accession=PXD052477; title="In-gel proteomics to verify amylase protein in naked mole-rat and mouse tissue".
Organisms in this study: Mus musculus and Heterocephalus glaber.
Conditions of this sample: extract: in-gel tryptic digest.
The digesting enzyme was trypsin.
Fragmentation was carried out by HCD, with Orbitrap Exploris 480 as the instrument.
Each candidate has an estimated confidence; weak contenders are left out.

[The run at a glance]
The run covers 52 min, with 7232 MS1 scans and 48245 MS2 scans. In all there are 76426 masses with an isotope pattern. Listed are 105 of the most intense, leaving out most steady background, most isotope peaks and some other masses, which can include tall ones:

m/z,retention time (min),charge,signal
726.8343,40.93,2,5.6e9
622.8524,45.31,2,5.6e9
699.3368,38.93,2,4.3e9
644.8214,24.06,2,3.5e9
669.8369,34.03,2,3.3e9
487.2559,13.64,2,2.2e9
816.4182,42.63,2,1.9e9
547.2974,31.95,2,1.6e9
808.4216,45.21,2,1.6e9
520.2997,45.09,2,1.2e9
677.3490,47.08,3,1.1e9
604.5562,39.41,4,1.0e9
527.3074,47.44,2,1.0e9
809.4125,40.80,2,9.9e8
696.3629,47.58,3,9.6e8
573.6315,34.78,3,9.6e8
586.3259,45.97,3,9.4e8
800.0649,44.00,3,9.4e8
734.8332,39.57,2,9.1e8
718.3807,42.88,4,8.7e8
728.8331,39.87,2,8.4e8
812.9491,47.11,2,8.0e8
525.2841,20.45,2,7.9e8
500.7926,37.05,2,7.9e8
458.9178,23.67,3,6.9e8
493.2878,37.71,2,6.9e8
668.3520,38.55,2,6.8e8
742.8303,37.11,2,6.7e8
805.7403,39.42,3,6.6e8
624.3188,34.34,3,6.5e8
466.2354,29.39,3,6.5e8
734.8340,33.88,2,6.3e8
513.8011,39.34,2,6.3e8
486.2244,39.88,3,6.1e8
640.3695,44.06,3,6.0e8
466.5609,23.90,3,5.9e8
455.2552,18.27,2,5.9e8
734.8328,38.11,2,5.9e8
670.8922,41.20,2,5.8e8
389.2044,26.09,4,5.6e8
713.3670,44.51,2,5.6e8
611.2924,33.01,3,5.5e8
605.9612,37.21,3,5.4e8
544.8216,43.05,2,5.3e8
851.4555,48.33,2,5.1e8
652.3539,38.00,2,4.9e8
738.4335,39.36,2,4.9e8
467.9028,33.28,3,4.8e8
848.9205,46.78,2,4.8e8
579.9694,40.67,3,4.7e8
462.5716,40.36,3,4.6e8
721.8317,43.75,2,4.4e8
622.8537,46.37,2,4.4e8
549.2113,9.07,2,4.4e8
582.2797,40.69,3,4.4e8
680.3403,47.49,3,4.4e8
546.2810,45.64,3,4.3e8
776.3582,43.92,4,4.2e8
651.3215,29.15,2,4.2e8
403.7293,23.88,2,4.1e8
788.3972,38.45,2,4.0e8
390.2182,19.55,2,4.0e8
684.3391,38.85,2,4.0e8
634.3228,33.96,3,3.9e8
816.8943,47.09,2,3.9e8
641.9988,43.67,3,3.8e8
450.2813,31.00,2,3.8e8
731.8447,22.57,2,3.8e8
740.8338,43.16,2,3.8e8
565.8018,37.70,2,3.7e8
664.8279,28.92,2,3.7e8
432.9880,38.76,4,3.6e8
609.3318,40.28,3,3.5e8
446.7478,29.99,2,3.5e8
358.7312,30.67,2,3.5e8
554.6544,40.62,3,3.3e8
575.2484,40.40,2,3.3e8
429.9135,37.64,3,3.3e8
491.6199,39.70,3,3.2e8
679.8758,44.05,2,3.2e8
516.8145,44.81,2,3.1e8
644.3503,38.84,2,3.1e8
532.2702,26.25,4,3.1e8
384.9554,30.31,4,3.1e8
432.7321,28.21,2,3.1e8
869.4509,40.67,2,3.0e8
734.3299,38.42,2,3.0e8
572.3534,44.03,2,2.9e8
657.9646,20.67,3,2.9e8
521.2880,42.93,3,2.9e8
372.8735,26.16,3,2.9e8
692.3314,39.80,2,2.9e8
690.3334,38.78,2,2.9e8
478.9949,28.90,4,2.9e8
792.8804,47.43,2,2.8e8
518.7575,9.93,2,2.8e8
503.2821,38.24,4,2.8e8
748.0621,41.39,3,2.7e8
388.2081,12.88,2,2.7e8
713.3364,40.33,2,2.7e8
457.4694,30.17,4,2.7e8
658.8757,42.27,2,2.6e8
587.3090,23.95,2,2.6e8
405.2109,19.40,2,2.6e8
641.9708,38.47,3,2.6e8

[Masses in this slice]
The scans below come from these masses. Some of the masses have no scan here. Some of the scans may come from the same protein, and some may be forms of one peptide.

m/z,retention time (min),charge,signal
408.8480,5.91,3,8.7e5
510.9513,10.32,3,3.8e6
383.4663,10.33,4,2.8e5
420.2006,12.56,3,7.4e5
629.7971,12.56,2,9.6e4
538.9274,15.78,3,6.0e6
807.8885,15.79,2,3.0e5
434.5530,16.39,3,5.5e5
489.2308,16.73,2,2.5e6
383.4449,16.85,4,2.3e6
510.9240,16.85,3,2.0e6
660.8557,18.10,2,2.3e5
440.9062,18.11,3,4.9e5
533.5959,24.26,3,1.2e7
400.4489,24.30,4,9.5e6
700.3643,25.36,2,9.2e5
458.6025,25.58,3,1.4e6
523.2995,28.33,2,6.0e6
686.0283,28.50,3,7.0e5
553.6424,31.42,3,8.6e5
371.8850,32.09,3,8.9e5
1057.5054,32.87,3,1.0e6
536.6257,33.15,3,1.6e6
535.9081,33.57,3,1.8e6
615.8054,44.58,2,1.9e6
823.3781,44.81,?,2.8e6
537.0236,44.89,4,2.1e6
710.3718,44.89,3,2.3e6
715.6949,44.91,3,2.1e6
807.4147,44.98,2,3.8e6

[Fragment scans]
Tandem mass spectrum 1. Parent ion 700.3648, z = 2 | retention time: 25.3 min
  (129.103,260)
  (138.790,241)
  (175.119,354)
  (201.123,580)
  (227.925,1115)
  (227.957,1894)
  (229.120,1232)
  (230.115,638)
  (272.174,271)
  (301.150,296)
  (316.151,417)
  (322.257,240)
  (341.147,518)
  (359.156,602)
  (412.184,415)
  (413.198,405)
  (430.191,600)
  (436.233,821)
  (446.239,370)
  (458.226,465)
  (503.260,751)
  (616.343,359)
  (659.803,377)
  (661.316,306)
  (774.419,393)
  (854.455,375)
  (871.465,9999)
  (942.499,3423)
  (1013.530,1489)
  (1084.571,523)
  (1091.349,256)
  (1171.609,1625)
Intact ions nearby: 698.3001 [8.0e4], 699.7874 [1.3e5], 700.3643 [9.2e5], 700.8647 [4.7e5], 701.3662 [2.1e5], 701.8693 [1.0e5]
Annotation: y1 +R = 175.119; y4 +PSS = 446.239; y5 +G = 503.260; y6 +L = 616.343; y8 +AS = 774.419; y9 +P = 871.465; y9^2 = 436.233; y10 +A = 942.499; y11 +A = 1013.530; y12 +A = 1084.571; y13 +S = 1171.609; b2 +VE = 229.120; b3 +S = 316.151; b5 +AA = 458.226; a2 = 201.123; internal-SAA = 230.115; internal-SAAA = 301.150; internal-ESAA = 359.156
Candidate: VESAAAPASLGPSSR, 0.99

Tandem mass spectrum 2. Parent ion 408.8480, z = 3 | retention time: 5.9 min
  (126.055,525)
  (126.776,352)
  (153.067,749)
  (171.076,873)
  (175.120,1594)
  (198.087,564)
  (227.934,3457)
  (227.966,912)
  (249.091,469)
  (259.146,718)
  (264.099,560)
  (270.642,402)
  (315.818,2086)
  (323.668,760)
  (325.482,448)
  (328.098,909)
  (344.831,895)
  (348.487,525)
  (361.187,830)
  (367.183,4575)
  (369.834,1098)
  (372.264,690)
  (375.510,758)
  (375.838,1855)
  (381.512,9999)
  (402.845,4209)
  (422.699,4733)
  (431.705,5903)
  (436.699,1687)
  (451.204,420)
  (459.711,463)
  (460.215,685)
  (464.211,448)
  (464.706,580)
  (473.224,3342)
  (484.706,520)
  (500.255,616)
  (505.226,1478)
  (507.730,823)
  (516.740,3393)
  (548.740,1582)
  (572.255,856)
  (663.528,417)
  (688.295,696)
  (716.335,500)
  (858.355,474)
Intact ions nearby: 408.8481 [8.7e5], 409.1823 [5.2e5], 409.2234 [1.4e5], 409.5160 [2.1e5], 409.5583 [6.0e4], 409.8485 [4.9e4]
Annotation: y1 +R = 175.120; y3 +AD = 361.187; y4^2 +R = 259.146; y5^2 +E = 323.668; y6^2 +S = 367.183; y7^2 +E = 431.705; y8^2 +M[Oxidation] = 505.226; y9^2 +S = 548.740; y4-NH3 = 500.255; y6-NH3 = 716.335; y7-H2O^2 = 422.699; y8-CH4SO^2 = 473.224; y9-CH4SO^2 = 516.740; b2-H2O = 198.087; p-H2O^3 = 402.845
Candidate: QSM[Oxidation]ESERADR, 0.99

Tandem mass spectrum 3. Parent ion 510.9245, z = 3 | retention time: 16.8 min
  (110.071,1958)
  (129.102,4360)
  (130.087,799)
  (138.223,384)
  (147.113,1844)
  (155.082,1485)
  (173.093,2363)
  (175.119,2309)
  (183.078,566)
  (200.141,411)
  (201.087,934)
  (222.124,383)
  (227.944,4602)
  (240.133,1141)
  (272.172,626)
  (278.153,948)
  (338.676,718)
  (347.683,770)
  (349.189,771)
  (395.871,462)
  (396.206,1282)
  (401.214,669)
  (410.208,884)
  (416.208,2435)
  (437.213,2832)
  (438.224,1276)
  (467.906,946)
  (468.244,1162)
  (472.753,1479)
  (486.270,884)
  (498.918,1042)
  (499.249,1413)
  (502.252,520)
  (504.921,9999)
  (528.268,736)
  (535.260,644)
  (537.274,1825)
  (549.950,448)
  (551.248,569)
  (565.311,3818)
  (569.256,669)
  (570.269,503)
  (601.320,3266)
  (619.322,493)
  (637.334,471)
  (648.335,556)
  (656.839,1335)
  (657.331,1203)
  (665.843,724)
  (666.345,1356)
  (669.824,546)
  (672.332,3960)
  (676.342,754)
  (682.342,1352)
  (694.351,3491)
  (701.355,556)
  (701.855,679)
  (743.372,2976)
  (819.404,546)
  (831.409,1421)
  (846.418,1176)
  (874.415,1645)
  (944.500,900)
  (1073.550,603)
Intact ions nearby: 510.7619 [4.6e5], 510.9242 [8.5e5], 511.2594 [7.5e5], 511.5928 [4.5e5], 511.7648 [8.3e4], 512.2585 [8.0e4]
Annotation: y1 +R = 175.119; y3 +FD = 437.213; y4 +K = 565.311; y5 +E = 694.351; y5^2 = 347.683; y6 +H = 831.409; y6^2 = 416.208; y7 +L = 944.500; y7^2 = 472.753; y8 +E = 1073.550; y8^2 = 537.274; y9^2 +K = 601.320; y9^3 = 401.214; y10^2 +E = 665.843; y11^2 +A = 701.355; b2 +EA = 201.087; y5-H2O = 676.342; y5-H2O^2 = 338.676; y8-H2O^2 = 528.268; y10-H2O^2 = 656.839; y10-NH3^2 = 657.331; b2-H2O = 183.078; b5-H2O = 569.256; b6-H2O = 682.342; b7-H2O = 819.404; b7-H2O^2 = 410.208; b11-H2O^2 = 669.824; a2 = 173.093; p-H2O^3 = 504.921; Imm-H = 110.071; y11^2 M+1 = 701.855
Candidate: EAEKELHEKFDR, 0.99
Apparently also in the isolation window: RLTDADAMK [z=2] - y1 = 147.113; y2 = 278.153; y3 = 349.189; b4 = 486.270; y5 = 535.260; b6 = 672.332; b7 = 743.372; b8 = 874.415

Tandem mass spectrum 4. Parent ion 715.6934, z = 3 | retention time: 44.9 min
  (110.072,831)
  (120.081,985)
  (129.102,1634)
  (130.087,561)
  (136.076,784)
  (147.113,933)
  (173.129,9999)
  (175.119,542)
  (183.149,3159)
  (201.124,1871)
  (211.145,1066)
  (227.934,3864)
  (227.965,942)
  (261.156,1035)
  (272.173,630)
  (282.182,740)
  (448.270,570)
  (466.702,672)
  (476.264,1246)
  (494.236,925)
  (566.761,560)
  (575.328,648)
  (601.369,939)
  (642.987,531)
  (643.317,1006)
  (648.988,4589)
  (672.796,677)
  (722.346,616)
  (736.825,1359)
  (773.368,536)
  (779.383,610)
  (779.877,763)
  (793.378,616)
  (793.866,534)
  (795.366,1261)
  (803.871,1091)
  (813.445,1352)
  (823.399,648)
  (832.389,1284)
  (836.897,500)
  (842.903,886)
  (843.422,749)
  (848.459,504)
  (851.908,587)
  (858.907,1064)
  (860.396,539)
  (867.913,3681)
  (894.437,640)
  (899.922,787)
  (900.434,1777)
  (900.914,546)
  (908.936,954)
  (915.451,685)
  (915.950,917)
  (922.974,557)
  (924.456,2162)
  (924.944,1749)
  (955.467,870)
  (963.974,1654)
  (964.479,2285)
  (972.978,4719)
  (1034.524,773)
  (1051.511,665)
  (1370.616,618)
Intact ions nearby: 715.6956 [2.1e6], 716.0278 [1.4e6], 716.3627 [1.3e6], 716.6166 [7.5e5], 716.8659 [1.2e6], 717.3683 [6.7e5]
Annotation: y1 +K = 147.113; y2 +N = 261.156; y5 +QLV = 601.369; y8 +LPD[Cation:Ca] = 964.479; y9 +S = 1051.511; y15^2 = 832.389; y16^2 +A = 867.913; y17^2 +L = 924.456; y18^2 +P = 972.978; y18^3 = 648.988; b2 +TV = 201.124; y1-H2O = 129.102; y1-NH3 = 130.087; y14-NH3^2 = 795.366; y16-H2O^2 = 858.907; y17-H2O^2 = 915.451; y18-H2O^2 = 963.974; a2 = 173.129; internal-PL-CO = 183.149; internal-PL = 211.145; internal-PLA = 282.182; internal-PLAGH = 476.264; internal-PLAGHV = 575.328; Imm-H = 110.072; Imm-F = 120.081; y17-H2O^2 M+1 = 915.950
Candidate: TVPLAGHVGFDSLPDQLVNK with a calcium ion in place of two protons (+37.947 Da); the site is not settled, 0.90

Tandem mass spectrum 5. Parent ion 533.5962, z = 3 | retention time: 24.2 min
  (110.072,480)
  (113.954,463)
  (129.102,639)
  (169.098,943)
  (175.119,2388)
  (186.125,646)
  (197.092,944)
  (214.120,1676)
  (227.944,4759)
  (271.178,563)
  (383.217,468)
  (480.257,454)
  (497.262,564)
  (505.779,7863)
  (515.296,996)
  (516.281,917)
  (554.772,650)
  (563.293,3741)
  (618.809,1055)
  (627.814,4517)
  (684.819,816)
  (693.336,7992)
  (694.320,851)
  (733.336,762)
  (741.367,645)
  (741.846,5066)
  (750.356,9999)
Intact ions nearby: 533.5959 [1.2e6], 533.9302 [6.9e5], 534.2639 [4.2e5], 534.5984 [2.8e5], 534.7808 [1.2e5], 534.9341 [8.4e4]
Annotation: y1 +R = 175.119; y3 +HA = 383.217; y6 +EQT = 741.367; y8^2 +LR = 505.779; y9^2 +D = 563.293; y10^2 +E = 627.814; y11^2 +M = 693.336; y12^2 +N = 750.356; b2 +VN = 214.120; y8-NH3^2 = 497.262; y10-H2O^2 = 618.809; y11-NH3^2 = 684.819; y12-NH3^2 = 741.846; b2-NH3 = 197.092; a2 = 186.125; Imm-H = 110.072
Candidate: VNMEDLREQTHAR, 0.99

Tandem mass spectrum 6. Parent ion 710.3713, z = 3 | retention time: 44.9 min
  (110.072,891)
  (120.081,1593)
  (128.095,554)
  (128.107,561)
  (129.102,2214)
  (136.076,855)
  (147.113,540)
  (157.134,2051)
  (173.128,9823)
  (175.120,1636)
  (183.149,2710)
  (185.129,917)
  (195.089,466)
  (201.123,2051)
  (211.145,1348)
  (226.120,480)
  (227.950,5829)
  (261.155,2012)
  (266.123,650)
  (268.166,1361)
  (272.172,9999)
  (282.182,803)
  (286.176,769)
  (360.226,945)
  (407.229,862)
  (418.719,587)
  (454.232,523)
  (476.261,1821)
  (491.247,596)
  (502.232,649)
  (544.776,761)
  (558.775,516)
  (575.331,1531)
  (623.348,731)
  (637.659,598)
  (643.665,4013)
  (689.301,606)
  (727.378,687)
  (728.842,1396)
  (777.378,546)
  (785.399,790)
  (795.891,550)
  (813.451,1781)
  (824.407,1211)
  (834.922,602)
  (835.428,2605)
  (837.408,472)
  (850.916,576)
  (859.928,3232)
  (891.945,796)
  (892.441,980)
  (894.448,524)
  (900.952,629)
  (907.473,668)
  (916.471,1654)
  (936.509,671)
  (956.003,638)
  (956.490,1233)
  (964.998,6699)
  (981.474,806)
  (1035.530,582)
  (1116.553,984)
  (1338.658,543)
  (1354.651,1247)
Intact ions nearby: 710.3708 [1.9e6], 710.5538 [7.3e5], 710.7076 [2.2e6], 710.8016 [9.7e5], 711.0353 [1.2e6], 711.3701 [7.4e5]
Annotation: no ion series assigned
Candidate: unknown

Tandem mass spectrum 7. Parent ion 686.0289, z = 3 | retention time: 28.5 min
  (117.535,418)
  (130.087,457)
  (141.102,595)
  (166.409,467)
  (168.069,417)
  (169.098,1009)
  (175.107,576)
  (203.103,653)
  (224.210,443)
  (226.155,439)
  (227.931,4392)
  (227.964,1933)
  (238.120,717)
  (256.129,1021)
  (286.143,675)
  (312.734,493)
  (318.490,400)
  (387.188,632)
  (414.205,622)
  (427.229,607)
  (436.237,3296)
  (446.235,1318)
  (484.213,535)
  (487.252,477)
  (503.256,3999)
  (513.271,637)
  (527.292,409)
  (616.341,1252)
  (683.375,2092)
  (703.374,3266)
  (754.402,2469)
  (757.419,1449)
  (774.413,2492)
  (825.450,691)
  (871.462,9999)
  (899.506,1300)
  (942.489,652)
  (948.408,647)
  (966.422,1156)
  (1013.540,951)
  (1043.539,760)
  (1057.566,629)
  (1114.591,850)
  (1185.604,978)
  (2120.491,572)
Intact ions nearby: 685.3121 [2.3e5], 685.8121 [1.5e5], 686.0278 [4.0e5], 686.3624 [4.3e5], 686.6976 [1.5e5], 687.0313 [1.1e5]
Compared with scan 1, this peptide measures about 656.35 Da heavier. Recurring here: scan 1's y4, y5, y6, y8, y9, y9^2, y10 and y11. Moved by the same mass: scan 1's b5 to 1114.591 (b12 here).
Annotation: y4 = 446.235; y5 +G = 503.256; y6 +L = 616.341; y7 +S = 703.374; y8 +A = 774.413; y9 +P = 871.462; y9^2 = 436.237; y10 +A = 942.489; y11 +A = 1013.540; b2 +TT = 203.103; b11 = 1043.539; b12 +A = 1114.591; b13 +A = 1185.604; y9-H2O^2 = 427.229; b5-H2O = 414.205; b11-H2O^2 = 513.271; a2 = 175.107; internal-AP-CO = 141.102; internal-AP = 169.098; internal-PK = 226.155; internal-PAS-H2O = 238.120; internal-PAS = 256.129; internal-VESA = 387.188
Candidate: TTSAAPKVESAAAPASLGPSSR, 0.90

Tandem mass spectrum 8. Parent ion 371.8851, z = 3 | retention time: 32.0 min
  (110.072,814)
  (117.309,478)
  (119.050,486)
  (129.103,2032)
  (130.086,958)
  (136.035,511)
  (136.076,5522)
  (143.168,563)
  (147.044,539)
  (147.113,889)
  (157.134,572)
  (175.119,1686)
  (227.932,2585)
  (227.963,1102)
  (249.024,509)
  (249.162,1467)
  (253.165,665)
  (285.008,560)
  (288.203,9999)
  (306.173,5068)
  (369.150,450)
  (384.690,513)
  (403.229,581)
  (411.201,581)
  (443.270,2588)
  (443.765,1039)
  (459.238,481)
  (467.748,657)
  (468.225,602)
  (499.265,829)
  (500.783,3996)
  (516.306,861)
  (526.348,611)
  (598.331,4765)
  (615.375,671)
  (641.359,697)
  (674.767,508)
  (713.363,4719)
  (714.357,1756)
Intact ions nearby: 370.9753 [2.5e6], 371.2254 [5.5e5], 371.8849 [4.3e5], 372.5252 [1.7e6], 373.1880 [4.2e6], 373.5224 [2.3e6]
Annotation: y1 +R = 175.119; y2 +L = 288.203; y3 +D = 403.229; y4 +I = 516.306; y5 +V = 615.375; y7^2 +NR = 443.270; y8^2 +D = 500.783; b4 = 499.265; b5 +V = 598.331
Candidate: LDNRVIDLR, 0.99

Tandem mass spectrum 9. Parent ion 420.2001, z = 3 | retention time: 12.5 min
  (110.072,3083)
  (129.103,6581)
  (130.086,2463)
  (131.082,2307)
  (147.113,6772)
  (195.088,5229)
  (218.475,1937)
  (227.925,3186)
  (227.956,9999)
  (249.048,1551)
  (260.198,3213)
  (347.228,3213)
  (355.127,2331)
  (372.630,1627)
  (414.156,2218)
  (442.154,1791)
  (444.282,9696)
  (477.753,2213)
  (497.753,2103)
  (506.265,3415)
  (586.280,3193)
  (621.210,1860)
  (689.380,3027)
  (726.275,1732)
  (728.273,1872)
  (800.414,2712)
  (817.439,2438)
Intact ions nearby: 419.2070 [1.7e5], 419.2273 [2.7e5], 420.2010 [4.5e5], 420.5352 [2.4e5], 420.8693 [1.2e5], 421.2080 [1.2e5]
Annotation: y1 +K = 147.113; y2 +L = 260.198; y3 +S = 347.228; y4 +P = 444.282; y7 +SSA = 689.380; y8 +Q = 817.439; y9^2 +H = 477.753; y10^2 +G = 506.265; y11^2 +C[Carbamidomethyl] = 586.280; b4 = 442.154; y1-H2O = 129.103; y1-NH3 = 130.086; y8-NH3 = 800.414; y10-NH3^2 = 497.753; a4 = 414.156; internal-GH = 195.088; Imm-H = 110.072
Candidate: SC[Carbamidomethyl]GHQSSAPSLK, 0.99

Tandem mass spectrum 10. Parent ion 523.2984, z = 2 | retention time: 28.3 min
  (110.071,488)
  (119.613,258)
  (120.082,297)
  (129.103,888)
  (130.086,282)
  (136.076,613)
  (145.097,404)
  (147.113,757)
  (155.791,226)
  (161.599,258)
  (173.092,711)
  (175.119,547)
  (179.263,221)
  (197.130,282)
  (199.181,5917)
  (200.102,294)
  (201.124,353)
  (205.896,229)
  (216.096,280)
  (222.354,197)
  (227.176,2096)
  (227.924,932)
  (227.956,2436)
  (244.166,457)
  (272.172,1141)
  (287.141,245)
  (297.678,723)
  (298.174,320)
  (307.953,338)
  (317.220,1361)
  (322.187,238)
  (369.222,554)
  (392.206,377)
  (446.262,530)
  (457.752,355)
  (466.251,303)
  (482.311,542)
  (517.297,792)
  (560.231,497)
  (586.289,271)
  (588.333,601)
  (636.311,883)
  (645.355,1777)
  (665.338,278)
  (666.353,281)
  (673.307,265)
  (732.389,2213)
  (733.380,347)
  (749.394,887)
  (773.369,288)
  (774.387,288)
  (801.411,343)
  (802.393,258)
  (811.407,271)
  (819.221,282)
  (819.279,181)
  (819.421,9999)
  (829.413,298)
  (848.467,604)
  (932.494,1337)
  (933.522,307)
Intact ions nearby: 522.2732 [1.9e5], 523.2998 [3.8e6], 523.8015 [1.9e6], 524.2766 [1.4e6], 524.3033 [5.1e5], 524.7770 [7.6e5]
Annotation: y1 +K = 147.113; y3 +GL = 317.220; y4 +E = 446.262; y5 +A = 517.297; y6 +A = 588.333; y7 +G = 645.355; y8 +S = 732.389; y9 +S = 819.421; y10 +L = 932.494; b2 +LL = 227.176; y1-H2O = 129.103; y1-NH3 = 130.086; y9-H2O = 801.411; y9-NH3 = 802.393; y10-H2O^2 = 457.752; a2 = 199.181; internal-GAA = 200.102; internal-LS = 201.124; internal-SGA = 216.096
Candidate: LLSSGAAEGLK, 0.99

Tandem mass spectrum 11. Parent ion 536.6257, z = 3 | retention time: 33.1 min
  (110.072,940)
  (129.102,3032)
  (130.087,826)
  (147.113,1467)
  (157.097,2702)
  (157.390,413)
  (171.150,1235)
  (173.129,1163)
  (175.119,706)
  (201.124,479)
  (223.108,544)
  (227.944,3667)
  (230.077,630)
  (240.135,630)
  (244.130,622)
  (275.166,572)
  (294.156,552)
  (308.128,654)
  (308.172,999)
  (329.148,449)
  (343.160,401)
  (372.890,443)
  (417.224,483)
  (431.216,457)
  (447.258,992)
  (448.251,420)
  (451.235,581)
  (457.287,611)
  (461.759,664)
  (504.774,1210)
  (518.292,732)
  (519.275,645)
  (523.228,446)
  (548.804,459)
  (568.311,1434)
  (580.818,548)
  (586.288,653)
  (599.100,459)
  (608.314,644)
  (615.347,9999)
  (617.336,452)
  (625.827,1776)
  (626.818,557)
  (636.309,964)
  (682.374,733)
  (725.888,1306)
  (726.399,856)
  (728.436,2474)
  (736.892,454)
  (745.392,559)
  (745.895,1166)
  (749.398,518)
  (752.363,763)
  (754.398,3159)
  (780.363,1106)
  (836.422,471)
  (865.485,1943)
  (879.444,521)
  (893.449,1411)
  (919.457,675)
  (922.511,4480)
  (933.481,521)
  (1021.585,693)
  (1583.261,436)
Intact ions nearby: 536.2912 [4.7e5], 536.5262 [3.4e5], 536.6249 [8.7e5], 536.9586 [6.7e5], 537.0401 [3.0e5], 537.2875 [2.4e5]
Annotation: y1 +K = 147.113; y5 = 447.258; y6 +A = 518.292; y7 +P = 615.347; y7^2 = 308.172; y8 +L = 728.436; y9 +H = 865.485; y10 +G = 922.511; y10^2 = 461.759; y11 +V = 1021.585; y12^2 +N = 568.311; y13^2 +D = 625.827; y14^2 +L = 682.374; y15^2 +S = 725.888; y16^2 +G = 754.398; b2 +VG = 157.097; b3 +S = 244.130; b6 +LDN = 586.288; b9 +VGH = 879.444; b12^2 +LPA = 580.818; y1-NH3 = 130.087; y16-H2O^2 = 745.392; y16-NH3^2 = 745.895; b9-H2O^2 = 431.216; a2 = 129.102; internal-SL-CO = 173.129; internal-SL = 201.124; internal-DN = 230.077; internal-VGH = 294.156; internal-DNV = 329.148; internal-LDN = 343.160; Imm-H = 110.072
Candidate: VGSLDNVGHLPAGGSVK with an M+1 precursor, 0.99

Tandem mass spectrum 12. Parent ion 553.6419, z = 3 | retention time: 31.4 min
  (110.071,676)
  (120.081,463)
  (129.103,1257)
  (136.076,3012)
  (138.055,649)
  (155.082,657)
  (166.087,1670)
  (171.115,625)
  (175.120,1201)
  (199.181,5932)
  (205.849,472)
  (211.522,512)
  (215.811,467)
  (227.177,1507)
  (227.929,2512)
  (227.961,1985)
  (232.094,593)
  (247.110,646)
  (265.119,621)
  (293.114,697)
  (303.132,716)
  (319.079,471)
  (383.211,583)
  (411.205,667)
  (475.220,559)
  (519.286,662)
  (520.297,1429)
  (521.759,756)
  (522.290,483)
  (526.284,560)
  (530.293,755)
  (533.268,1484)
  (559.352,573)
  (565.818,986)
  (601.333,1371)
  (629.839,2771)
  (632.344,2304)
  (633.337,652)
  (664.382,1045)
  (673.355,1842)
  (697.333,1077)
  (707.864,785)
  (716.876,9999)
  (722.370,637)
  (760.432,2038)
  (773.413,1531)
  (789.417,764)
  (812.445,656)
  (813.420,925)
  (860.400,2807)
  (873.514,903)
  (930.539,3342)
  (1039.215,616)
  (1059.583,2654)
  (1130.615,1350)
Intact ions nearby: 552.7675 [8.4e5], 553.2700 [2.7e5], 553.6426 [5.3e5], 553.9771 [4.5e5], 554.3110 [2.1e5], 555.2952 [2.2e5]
Relative to scan 10, this peptide measures about 613.32 Da heavier. Shared peaks include scan 10's b2. Shifted by that mass: that scan's y1 to 760.432 (y6 here), y3 to 930.539 (y8 here), y4 to 1059.583 (y9 here), y5 to 1130.615 (y10 here).
Annotation: y1 +R = 175.120; y4 +QTE = 533.268; y5 +V = 632.344; y6 +K = 760.432; y7 +L = 873.514; y8 +G = 930.539; y9 +E = 1059.583; y9^2 = 530.293; y10 +A = 1130.615; y10^2 = 565.818; y11^2 +A = 601.333; y12^2 +G = 629.839; y13^2 +S = 673.355; y14^2 +S = 716.876; y15^2 +L = 773.413; b2 +LL = 227.177; y14-H2O^2 = 707.864; a2 = 199.181; internal-GL = 171.115; internal-SSG = 232.094; internal-SSGA = 303.132
Candidate: LLSSGAAEGLKVQTER, 0.99

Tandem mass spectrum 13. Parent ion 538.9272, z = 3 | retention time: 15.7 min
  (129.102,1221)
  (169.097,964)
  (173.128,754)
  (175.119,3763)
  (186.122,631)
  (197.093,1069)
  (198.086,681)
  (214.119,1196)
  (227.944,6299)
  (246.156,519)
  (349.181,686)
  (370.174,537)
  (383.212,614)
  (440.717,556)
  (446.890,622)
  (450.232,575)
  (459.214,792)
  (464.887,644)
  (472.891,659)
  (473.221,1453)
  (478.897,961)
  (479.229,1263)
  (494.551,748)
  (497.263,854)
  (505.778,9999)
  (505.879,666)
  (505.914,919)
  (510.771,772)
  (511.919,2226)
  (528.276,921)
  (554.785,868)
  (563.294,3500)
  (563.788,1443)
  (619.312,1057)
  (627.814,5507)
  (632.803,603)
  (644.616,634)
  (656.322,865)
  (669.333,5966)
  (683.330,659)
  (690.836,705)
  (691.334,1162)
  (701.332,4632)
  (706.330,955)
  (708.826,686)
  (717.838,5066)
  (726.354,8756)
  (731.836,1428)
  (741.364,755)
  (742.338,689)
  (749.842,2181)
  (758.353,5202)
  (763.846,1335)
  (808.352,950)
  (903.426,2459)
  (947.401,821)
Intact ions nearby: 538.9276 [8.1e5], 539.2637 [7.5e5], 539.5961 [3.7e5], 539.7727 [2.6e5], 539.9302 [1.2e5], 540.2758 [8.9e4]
Relative to scan 5, this peptide measures about 15.99 Da heavier. Shared peaks include that scan's b2, y1, y3, y6, y8^2, y9^2 and y10^2. Shifted by that mass, divided by the ion's charge: scan 5's y11^2 to 701.332, y12^2 to 758.353.
Annotation: y1 +R = 175.119; y2 +A = 246.156; y3 +H = 383.212; y6 +EQT = 741.364; y8^2 +LR = 505.778; y9^2 +D = 563.294; y10^2 +E = 627.814; y11^2 +M[Oxidation] = 701.332; y12^2 +N = 758.353; b2 +VN = 214.119; y8-NH3^2 = 497.263; y11-CH4SO^2 = 669.333; y12-CH4SO^2 = 726.354; y12-NH3^2 = 749.842; b2-NH3 = 197.093; a2 = 186.122
Candidate: VNM[Oxidation]EDLREQTHAR, 0.99

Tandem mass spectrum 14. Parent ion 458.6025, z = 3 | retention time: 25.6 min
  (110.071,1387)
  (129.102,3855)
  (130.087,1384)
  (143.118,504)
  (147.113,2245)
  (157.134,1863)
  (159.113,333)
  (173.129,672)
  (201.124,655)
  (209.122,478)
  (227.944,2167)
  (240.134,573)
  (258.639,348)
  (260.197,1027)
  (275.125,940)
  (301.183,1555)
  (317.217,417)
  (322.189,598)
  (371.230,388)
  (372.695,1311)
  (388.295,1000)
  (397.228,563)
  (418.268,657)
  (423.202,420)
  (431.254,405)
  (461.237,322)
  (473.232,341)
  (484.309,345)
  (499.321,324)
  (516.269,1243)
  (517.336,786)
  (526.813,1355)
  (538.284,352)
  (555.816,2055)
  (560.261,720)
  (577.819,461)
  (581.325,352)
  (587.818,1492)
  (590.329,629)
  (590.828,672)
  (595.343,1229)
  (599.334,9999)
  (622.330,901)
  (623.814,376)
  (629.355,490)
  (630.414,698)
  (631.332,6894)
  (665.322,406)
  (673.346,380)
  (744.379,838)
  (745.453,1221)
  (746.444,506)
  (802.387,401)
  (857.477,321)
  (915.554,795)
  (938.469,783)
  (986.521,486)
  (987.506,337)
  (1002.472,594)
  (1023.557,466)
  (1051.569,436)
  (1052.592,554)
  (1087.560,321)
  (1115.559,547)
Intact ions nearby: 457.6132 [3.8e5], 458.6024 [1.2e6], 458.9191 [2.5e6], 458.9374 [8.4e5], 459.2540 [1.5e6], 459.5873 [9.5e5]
Annotation: y1 +K = 147.113; y2 +I = 260.197; y3 +K = 388.295; y4 +E = 517.336; y5 +L = 630.414; y6 +D = 745.453; y8 +GI = 915.554; y9 +H = 1052.592; y9^2 = 526.813; y10^2 +H = 595.343; y10^3 = 397.228; b3 +ALH = 322.189; b5 +HG = 516.269; b5^2 = 258.639; b6 +I = 629.355; b7 +D = 744.379; b7^2 = 372.695; b8 +L = 857.477; b9 +E = 986.521; y1-H2O = 129.102; y1-NH3 = 130.087; y4-H2O = 499.321; a2 = 157.134; internal-LEK = 371.230; internal-HGID = 423.202; Imm-H = 110.071
Candidate: ALHHGIDLEKIK, 0.99

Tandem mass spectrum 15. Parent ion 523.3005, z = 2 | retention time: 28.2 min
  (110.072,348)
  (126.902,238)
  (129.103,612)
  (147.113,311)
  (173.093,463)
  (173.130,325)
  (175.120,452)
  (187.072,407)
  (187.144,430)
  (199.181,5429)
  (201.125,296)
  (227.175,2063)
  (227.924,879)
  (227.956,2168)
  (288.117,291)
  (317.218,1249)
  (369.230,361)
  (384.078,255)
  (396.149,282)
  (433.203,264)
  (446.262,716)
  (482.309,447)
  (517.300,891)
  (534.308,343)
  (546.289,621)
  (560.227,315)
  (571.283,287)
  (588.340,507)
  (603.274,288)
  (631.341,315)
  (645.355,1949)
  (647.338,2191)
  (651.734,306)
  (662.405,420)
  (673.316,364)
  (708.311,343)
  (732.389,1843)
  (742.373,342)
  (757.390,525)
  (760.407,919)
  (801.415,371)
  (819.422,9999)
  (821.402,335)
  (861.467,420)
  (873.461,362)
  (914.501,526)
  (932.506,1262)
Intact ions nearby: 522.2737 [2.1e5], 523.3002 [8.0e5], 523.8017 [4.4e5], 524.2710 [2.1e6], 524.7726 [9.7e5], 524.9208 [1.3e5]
Same precursor as scan 10 and at about the same time. Shared peaks include that scan's y3, y4, y5, y6, y7, y8, y9 and y10.
Annotation: y1 +K = 147.113; y3 +GL = 317.218; y4 +E = 446.262; y5 +A = 517.300; y6 +A = 588.340; y7 +G = 645.355; y8 +S = 732.389; y9 +S = 819.422; y10 +L = 932.506; b2 +LL = 227.175; y1-H2O = 129.103; y9-H2O = 801.415; y10-H2O = 914.501; a2 = 199.181; internal-LS-CO = 173.130; internal-EG = 187.072; internal-LS = 201.125
Candidate: LLSSGAAEGLK, 0.99

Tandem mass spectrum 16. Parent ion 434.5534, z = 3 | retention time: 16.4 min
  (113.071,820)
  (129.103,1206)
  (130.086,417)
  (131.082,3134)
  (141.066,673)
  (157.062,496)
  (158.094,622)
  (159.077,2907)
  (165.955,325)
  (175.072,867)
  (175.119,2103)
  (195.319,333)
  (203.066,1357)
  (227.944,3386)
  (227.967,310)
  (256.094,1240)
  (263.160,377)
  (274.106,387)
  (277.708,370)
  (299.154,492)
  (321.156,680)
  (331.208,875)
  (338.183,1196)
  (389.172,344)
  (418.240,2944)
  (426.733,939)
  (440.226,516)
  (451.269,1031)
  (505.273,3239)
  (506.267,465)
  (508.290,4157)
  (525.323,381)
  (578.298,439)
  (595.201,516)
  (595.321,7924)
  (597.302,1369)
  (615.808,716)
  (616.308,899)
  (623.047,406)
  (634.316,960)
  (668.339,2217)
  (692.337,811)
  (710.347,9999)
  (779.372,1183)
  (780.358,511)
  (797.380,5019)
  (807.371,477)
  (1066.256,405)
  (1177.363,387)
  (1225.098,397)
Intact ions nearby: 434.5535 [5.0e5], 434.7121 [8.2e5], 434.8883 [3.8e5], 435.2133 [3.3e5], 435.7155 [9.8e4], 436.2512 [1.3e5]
Annotation: y1 +R = 175.119; y3 +GV = 331.208; y4 +S = 418.240; y5 +S = 505.273; y6 +E = 634.316; y11^2 = 615.808; b4 = 440.226; b6 +LD = 668.339; b7 +E = 797.380; y1-NH3 = 158.094; y6-H2O = 616.308; b7-H2O = 779.372; b7-NH3 = 780.358; internal-PRDLD = 597.302
Candidate: APRDLDESSGVR, 0.99
Apparently also in the isolation window: ASDSGLYR [z=2] - b2 = 159.077; b3 = 274.106; y2 = 338.183; y3 = 451.269; y4 = 508.290; y5 = 595.321; y6 = 710.347

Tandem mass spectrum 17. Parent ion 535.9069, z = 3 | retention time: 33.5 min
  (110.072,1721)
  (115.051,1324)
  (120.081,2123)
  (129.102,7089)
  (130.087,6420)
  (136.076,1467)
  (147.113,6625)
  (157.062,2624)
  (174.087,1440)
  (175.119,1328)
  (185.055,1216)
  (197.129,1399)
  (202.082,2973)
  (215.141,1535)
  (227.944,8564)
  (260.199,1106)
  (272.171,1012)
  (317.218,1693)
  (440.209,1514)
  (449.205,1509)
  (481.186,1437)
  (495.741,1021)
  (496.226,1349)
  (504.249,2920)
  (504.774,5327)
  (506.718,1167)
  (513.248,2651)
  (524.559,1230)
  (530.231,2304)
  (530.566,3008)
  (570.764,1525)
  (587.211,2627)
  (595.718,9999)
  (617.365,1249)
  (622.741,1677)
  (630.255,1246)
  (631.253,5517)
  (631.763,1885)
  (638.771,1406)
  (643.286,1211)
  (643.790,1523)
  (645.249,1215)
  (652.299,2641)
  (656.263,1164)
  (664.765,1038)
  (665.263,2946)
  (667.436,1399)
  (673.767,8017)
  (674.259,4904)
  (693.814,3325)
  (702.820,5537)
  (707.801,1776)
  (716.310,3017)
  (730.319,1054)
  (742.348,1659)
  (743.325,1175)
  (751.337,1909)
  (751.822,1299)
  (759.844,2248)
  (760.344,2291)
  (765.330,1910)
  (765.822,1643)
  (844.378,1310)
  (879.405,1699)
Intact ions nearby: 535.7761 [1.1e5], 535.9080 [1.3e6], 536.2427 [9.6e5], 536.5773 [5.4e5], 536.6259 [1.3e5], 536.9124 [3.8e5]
Annotation: y1 +K = 147.113; y2 +L = 260.199; y3 +G = 317.218; y6 +SNV = 617.365; y9^2 +LQE[Cation:Ca] = 513.248; y10^2 +D = 570.764; y11^2 +Y = 652.299; y12^2 +T = 702.820; y13^2 +N = 759.844; b2 +SN = 202.082; y1-H2O = 129.102; y1-NH3 = 130.087; y9-H2O^2 = 504.249; y11-H2O^2 = 643.286; y11-NH3^2 = 643.790; y12-H2O^2 = 693.814; y13-NH3^2 = 751.337; b2-NH3 = 185.055; a2 = 174.087; p-NH3^3 = 530.231; Imm-Y = 136.076; p-NH3^3 M+1 = 530.566; y13^2 M+1 = 760.344
Candidate: SNTYDLQESNVGLK plus a calcium ion in place of two protons (+37.947 Da), site not determined, 0.90

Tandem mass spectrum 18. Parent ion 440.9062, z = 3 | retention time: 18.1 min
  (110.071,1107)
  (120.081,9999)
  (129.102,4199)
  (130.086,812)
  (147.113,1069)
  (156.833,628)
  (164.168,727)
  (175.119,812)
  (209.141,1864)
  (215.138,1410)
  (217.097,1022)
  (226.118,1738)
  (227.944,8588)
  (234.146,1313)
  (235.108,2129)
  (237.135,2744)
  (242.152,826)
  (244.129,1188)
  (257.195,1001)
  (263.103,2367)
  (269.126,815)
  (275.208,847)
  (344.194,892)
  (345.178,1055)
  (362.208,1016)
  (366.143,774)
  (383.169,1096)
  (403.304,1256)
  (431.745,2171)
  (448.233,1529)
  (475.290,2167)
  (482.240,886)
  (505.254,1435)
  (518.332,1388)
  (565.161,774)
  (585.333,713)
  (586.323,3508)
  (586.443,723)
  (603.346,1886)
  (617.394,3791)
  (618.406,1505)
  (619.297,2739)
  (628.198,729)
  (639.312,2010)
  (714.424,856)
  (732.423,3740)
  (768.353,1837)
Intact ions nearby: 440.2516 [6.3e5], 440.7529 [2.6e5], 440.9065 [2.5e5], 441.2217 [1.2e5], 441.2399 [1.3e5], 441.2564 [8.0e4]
Annotation: y1 +K = 147.113; y2 +S = 234.146; y3 +Q = 362.208; y4 +I = 475.290; y5 +Q = 603.346; b2 +HV = 237.135; b5 +PGG = 448.233; b6 +G = 505.254; b7 +N = 619.297; y1-H2O = 129.102; y1-NH3 = 130.086; y3-H2O = 344.194; y3-NH3 = 345.178; y5-H2O = 585.333; y5-NH3 = 586.323; a2 = 209.141; internal-PGGG = 269.126; internal-PGGGN = 383.169; internal-PGGGNV = 482.240; Imm-H = 110.071
Candidate: HVPGGGNVQIQSK, 0.99

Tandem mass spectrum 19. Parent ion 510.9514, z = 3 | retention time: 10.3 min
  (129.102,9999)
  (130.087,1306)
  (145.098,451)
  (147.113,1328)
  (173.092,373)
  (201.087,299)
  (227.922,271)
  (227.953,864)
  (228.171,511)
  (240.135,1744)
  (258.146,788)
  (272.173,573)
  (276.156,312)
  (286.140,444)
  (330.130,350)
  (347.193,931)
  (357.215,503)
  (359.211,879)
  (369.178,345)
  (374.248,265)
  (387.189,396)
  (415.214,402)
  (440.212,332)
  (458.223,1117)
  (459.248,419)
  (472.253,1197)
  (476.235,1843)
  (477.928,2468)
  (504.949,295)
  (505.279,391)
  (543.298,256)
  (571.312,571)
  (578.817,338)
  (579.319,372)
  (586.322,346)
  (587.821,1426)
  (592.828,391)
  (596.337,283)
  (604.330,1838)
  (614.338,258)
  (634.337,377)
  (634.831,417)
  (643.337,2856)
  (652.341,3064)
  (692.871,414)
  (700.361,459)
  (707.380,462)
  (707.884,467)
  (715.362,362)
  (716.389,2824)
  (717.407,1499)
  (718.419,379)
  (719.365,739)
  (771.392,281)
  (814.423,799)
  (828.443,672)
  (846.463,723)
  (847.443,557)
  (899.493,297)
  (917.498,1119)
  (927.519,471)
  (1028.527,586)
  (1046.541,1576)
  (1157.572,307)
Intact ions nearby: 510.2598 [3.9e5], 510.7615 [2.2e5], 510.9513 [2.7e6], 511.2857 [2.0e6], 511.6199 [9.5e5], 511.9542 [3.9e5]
Annotation: y1 +K = 147.113; y5 = 604.330; y6 +L = 717.407; y6^2 = 359.211; b2 +KE = 258.146; b6 = 715.362; b7 +V = 814.423; b8 +L = 927.519; b12^2 = 692.871; y1-H2O = 129.102; y1-NH3 = 130.087; y3-NH3^2 = 173.092; y5-H2O = 586.322; b2-H2O = 240.135; p-H2O^3 = 504.949; p-NH3^3 = 505.279; internal-LENT = 458.223
Candidate: KELENTVLELSQK, 0.90

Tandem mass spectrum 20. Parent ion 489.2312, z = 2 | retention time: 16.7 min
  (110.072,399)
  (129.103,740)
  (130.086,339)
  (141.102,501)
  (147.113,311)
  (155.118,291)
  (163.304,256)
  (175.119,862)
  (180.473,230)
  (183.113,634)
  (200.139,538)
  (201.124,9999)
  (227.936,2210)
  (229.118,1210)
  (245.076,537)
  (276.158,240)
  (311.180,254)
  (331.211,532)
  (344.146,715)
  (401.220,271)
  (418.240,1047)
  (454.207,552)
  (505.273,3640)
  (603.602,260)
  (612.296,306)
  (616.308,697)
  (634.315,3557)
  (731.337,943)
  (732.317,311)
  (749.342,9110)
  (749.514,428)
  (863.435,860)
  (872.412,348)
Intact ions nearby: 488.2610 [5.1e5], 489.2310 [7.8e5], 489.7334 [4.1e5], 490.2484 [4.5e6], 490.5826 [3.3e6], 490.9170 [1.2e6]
Against scan 16, this peptide measures about 324.19 Da lighter. Recurring here: that scan's y1, y3, y4, y5 and y6. Moved by the same mass: that scan's b6 to 344.146 (b3 here).
Annotation: y1 +R = 175.119; y3 +GV = 331.211; y4 +S = 418.240; y5 +S = 505.273; y6 +E = 634.315; y7 +D = 749.342; b2 +DL = 229.118; b3 +D = 344.146; y6-H2O = 616.308; y7-H2O = 731.337; y7-NH3 = 732.317; a2 = 201.124; internal-DE = 245.076
Candidate: DLDESSGVR, 0.99

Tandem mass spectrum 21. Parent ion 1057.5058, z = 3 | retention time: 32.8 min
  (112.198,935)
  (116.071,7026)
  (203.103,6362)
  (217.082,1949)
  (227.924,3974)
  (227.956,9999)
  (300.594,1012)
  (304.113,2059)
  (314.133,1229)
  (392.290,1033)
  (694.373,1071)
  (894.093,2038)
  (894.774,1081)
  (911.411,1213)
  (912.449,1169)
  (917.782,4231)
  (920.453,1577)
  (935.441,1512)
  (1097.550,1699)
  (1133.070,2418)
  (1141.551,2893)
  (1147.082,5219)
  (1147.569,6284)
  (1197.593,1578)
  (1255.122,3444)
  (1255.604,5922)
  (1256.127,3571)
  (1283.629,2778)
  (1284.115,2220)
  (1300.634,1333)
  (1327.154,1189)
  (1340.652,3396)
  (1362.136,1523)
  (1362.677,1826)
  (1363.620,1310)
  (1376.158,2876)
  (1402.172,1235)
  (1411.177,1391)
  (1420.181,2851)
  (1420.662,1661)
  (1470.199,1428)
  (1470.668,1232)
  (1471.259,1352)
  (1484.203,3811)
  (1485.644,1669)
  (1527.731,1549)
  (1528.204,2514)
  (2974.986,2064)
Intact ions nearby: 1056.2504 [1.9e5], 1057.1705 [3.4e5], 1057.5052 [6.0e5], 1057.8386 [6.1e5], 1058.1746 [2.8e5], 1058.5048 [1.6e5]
Annotation: y1 +P = 116.071; y2 +S = 203.103; b11 = 1141.551; b18^2 = 920.453; b22^2 = 1097.550; b23^2 +V = 1147.082; b24^2 +T = 1197.593; b25^2 +D = 1255.122; b26^2 +G = 1283.629; b27^2 +N = 1340.652; b28^2 +A = 1376.158; b30^2 +SE = 1484.203; b31^2 +S = 1527.731; y3-H2O = 314.133; b29-NH3^2 = 1411.177; internal-SES = 304.113
Candidate: APTTVEDRVGDSAPASERPVSAVTDGNASESP with an M+1 precursor, 0.90

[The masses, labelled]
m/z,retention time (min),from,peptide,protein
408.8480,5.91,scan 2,QSM[Oxidation]ESERADR,Kcmf1
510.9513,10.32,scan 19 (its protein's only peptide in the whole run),KELENTVLELSQK,Golga4 (rests on one peptide)
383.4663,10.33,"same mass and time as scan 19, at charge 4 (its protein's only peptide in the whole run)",KELENTVLELSQK,Golga4 (rests on one peptide)
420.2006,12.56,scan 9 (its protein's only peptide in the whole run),SC[Carbamidomethyl]GHQSSAPSLK,Rragc (rests on one peptide)
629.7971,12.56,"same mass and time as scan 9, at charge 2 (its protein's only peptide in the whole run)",SC[Carbamidomethyl]GHQSSAPSLK,Rragc (rests on one peptide)
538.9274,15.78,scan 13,VNM[Oxidation]EDLREQTHAR,Septin6
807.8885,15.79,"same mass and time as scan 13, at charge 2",VNM[Oxidation]EDLREQTHAR,Septin6
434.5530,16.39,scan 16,APRDLDESSGVR,Kcmf1
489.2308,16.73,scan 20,DLDESSGVR,Kcmf1
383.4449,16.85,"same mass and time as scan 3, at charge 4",EAEKELHEKFDR,Septin6
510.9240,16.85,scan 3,EAEKELHEKFDR,Septin6
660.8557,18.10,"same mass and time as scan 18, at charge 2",HVPGGGNVQIQSK,Map4
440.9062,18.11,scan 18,HVPGGGNVQIQSK,Map4
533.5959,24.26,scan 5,VNMEDLREQTHAR,Septin6
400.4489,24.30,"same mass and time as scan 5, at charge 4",VNMEDLREQTHAR,Septin6
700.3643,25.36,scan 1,VESAAAPASLGPSSR,Map4
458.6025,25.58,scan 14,ALHHGIDLEKIK,Dars1
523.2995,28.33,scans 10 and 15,LLSSGAAEGLK,Iglon5
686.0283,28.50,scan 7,TTSAAPKVESAAAPASLGPSSR,Map4
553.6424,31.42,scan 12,LLSSGAAEGLKVQTER,Iglon5
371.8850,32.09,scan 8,LDNRVIDLR,Dars1
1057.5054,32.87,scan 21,APTTVEDRVGDSAPASERPVSAVTDGNASESP with an M+1 precursor,GORASP2
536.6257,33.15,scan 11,VGSLDNVGHLPAGGSVK with an M+1 precursor,Map4
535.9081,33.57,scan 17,SNTYDLQESNVGLK with a calcium ion in place of two protons (+37.947 Da) (unlocalised),Septin6
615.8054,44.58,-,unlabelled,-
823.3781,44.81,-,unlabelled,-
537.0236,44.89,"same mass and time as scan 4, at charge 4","TVPLAGHVGFDSLPDQLVNK and a calcium ion in place of two protons (+37.947 Da), position not fixed by the fragments",Septin6
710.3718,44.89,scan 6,unlabelled,-
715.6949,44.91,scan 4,TVPLAGHVGFDSLPDQLVNK + a calcium ion in place of two protons (+37.947 Da) (site open),Septin6
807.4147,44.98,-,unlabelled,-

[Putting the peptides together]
- Scans 1, 7, 11 and 18: 4 peptides of Microtubule-associated protein (Map4, A0AAX6NR43, Heterocephalus glaber). These scans cover residues 1882-1903, 2094-2106 and 2154-2170 of its 2245 residues.
- Scans 2, 16 and 20: 3 peptides of E3 ubiquitin-protein ligase KCMF1 (Kcmf1, Q80UY2, Mus musculus). These scans cover residues 138-149 and 307-316 of its 381 residues.
- Scans 3, 4, 5, 13 and 17: 4 peptides of Septin-6 (Septin6, Q9R1T4, Mus musculus). These scans cover residues 16-35, 83-96, 281-293 and 359-370 of its 434 residues.
- Scans 8 and 14: 2 peptides of Aspartate--tRNA ligase, cytoplasmic (Dars1, Q922B2, Mus musculus). These scans cover residues 180-188 and 442-453 of its 501 residues.
- Scans 10, 12 and 15: 2 peptides of IgLON family member 5 (Iglon5, A0AAX6Q500, Heterocephalus glaber). These scans cover residues 253-268 of its 333 residues.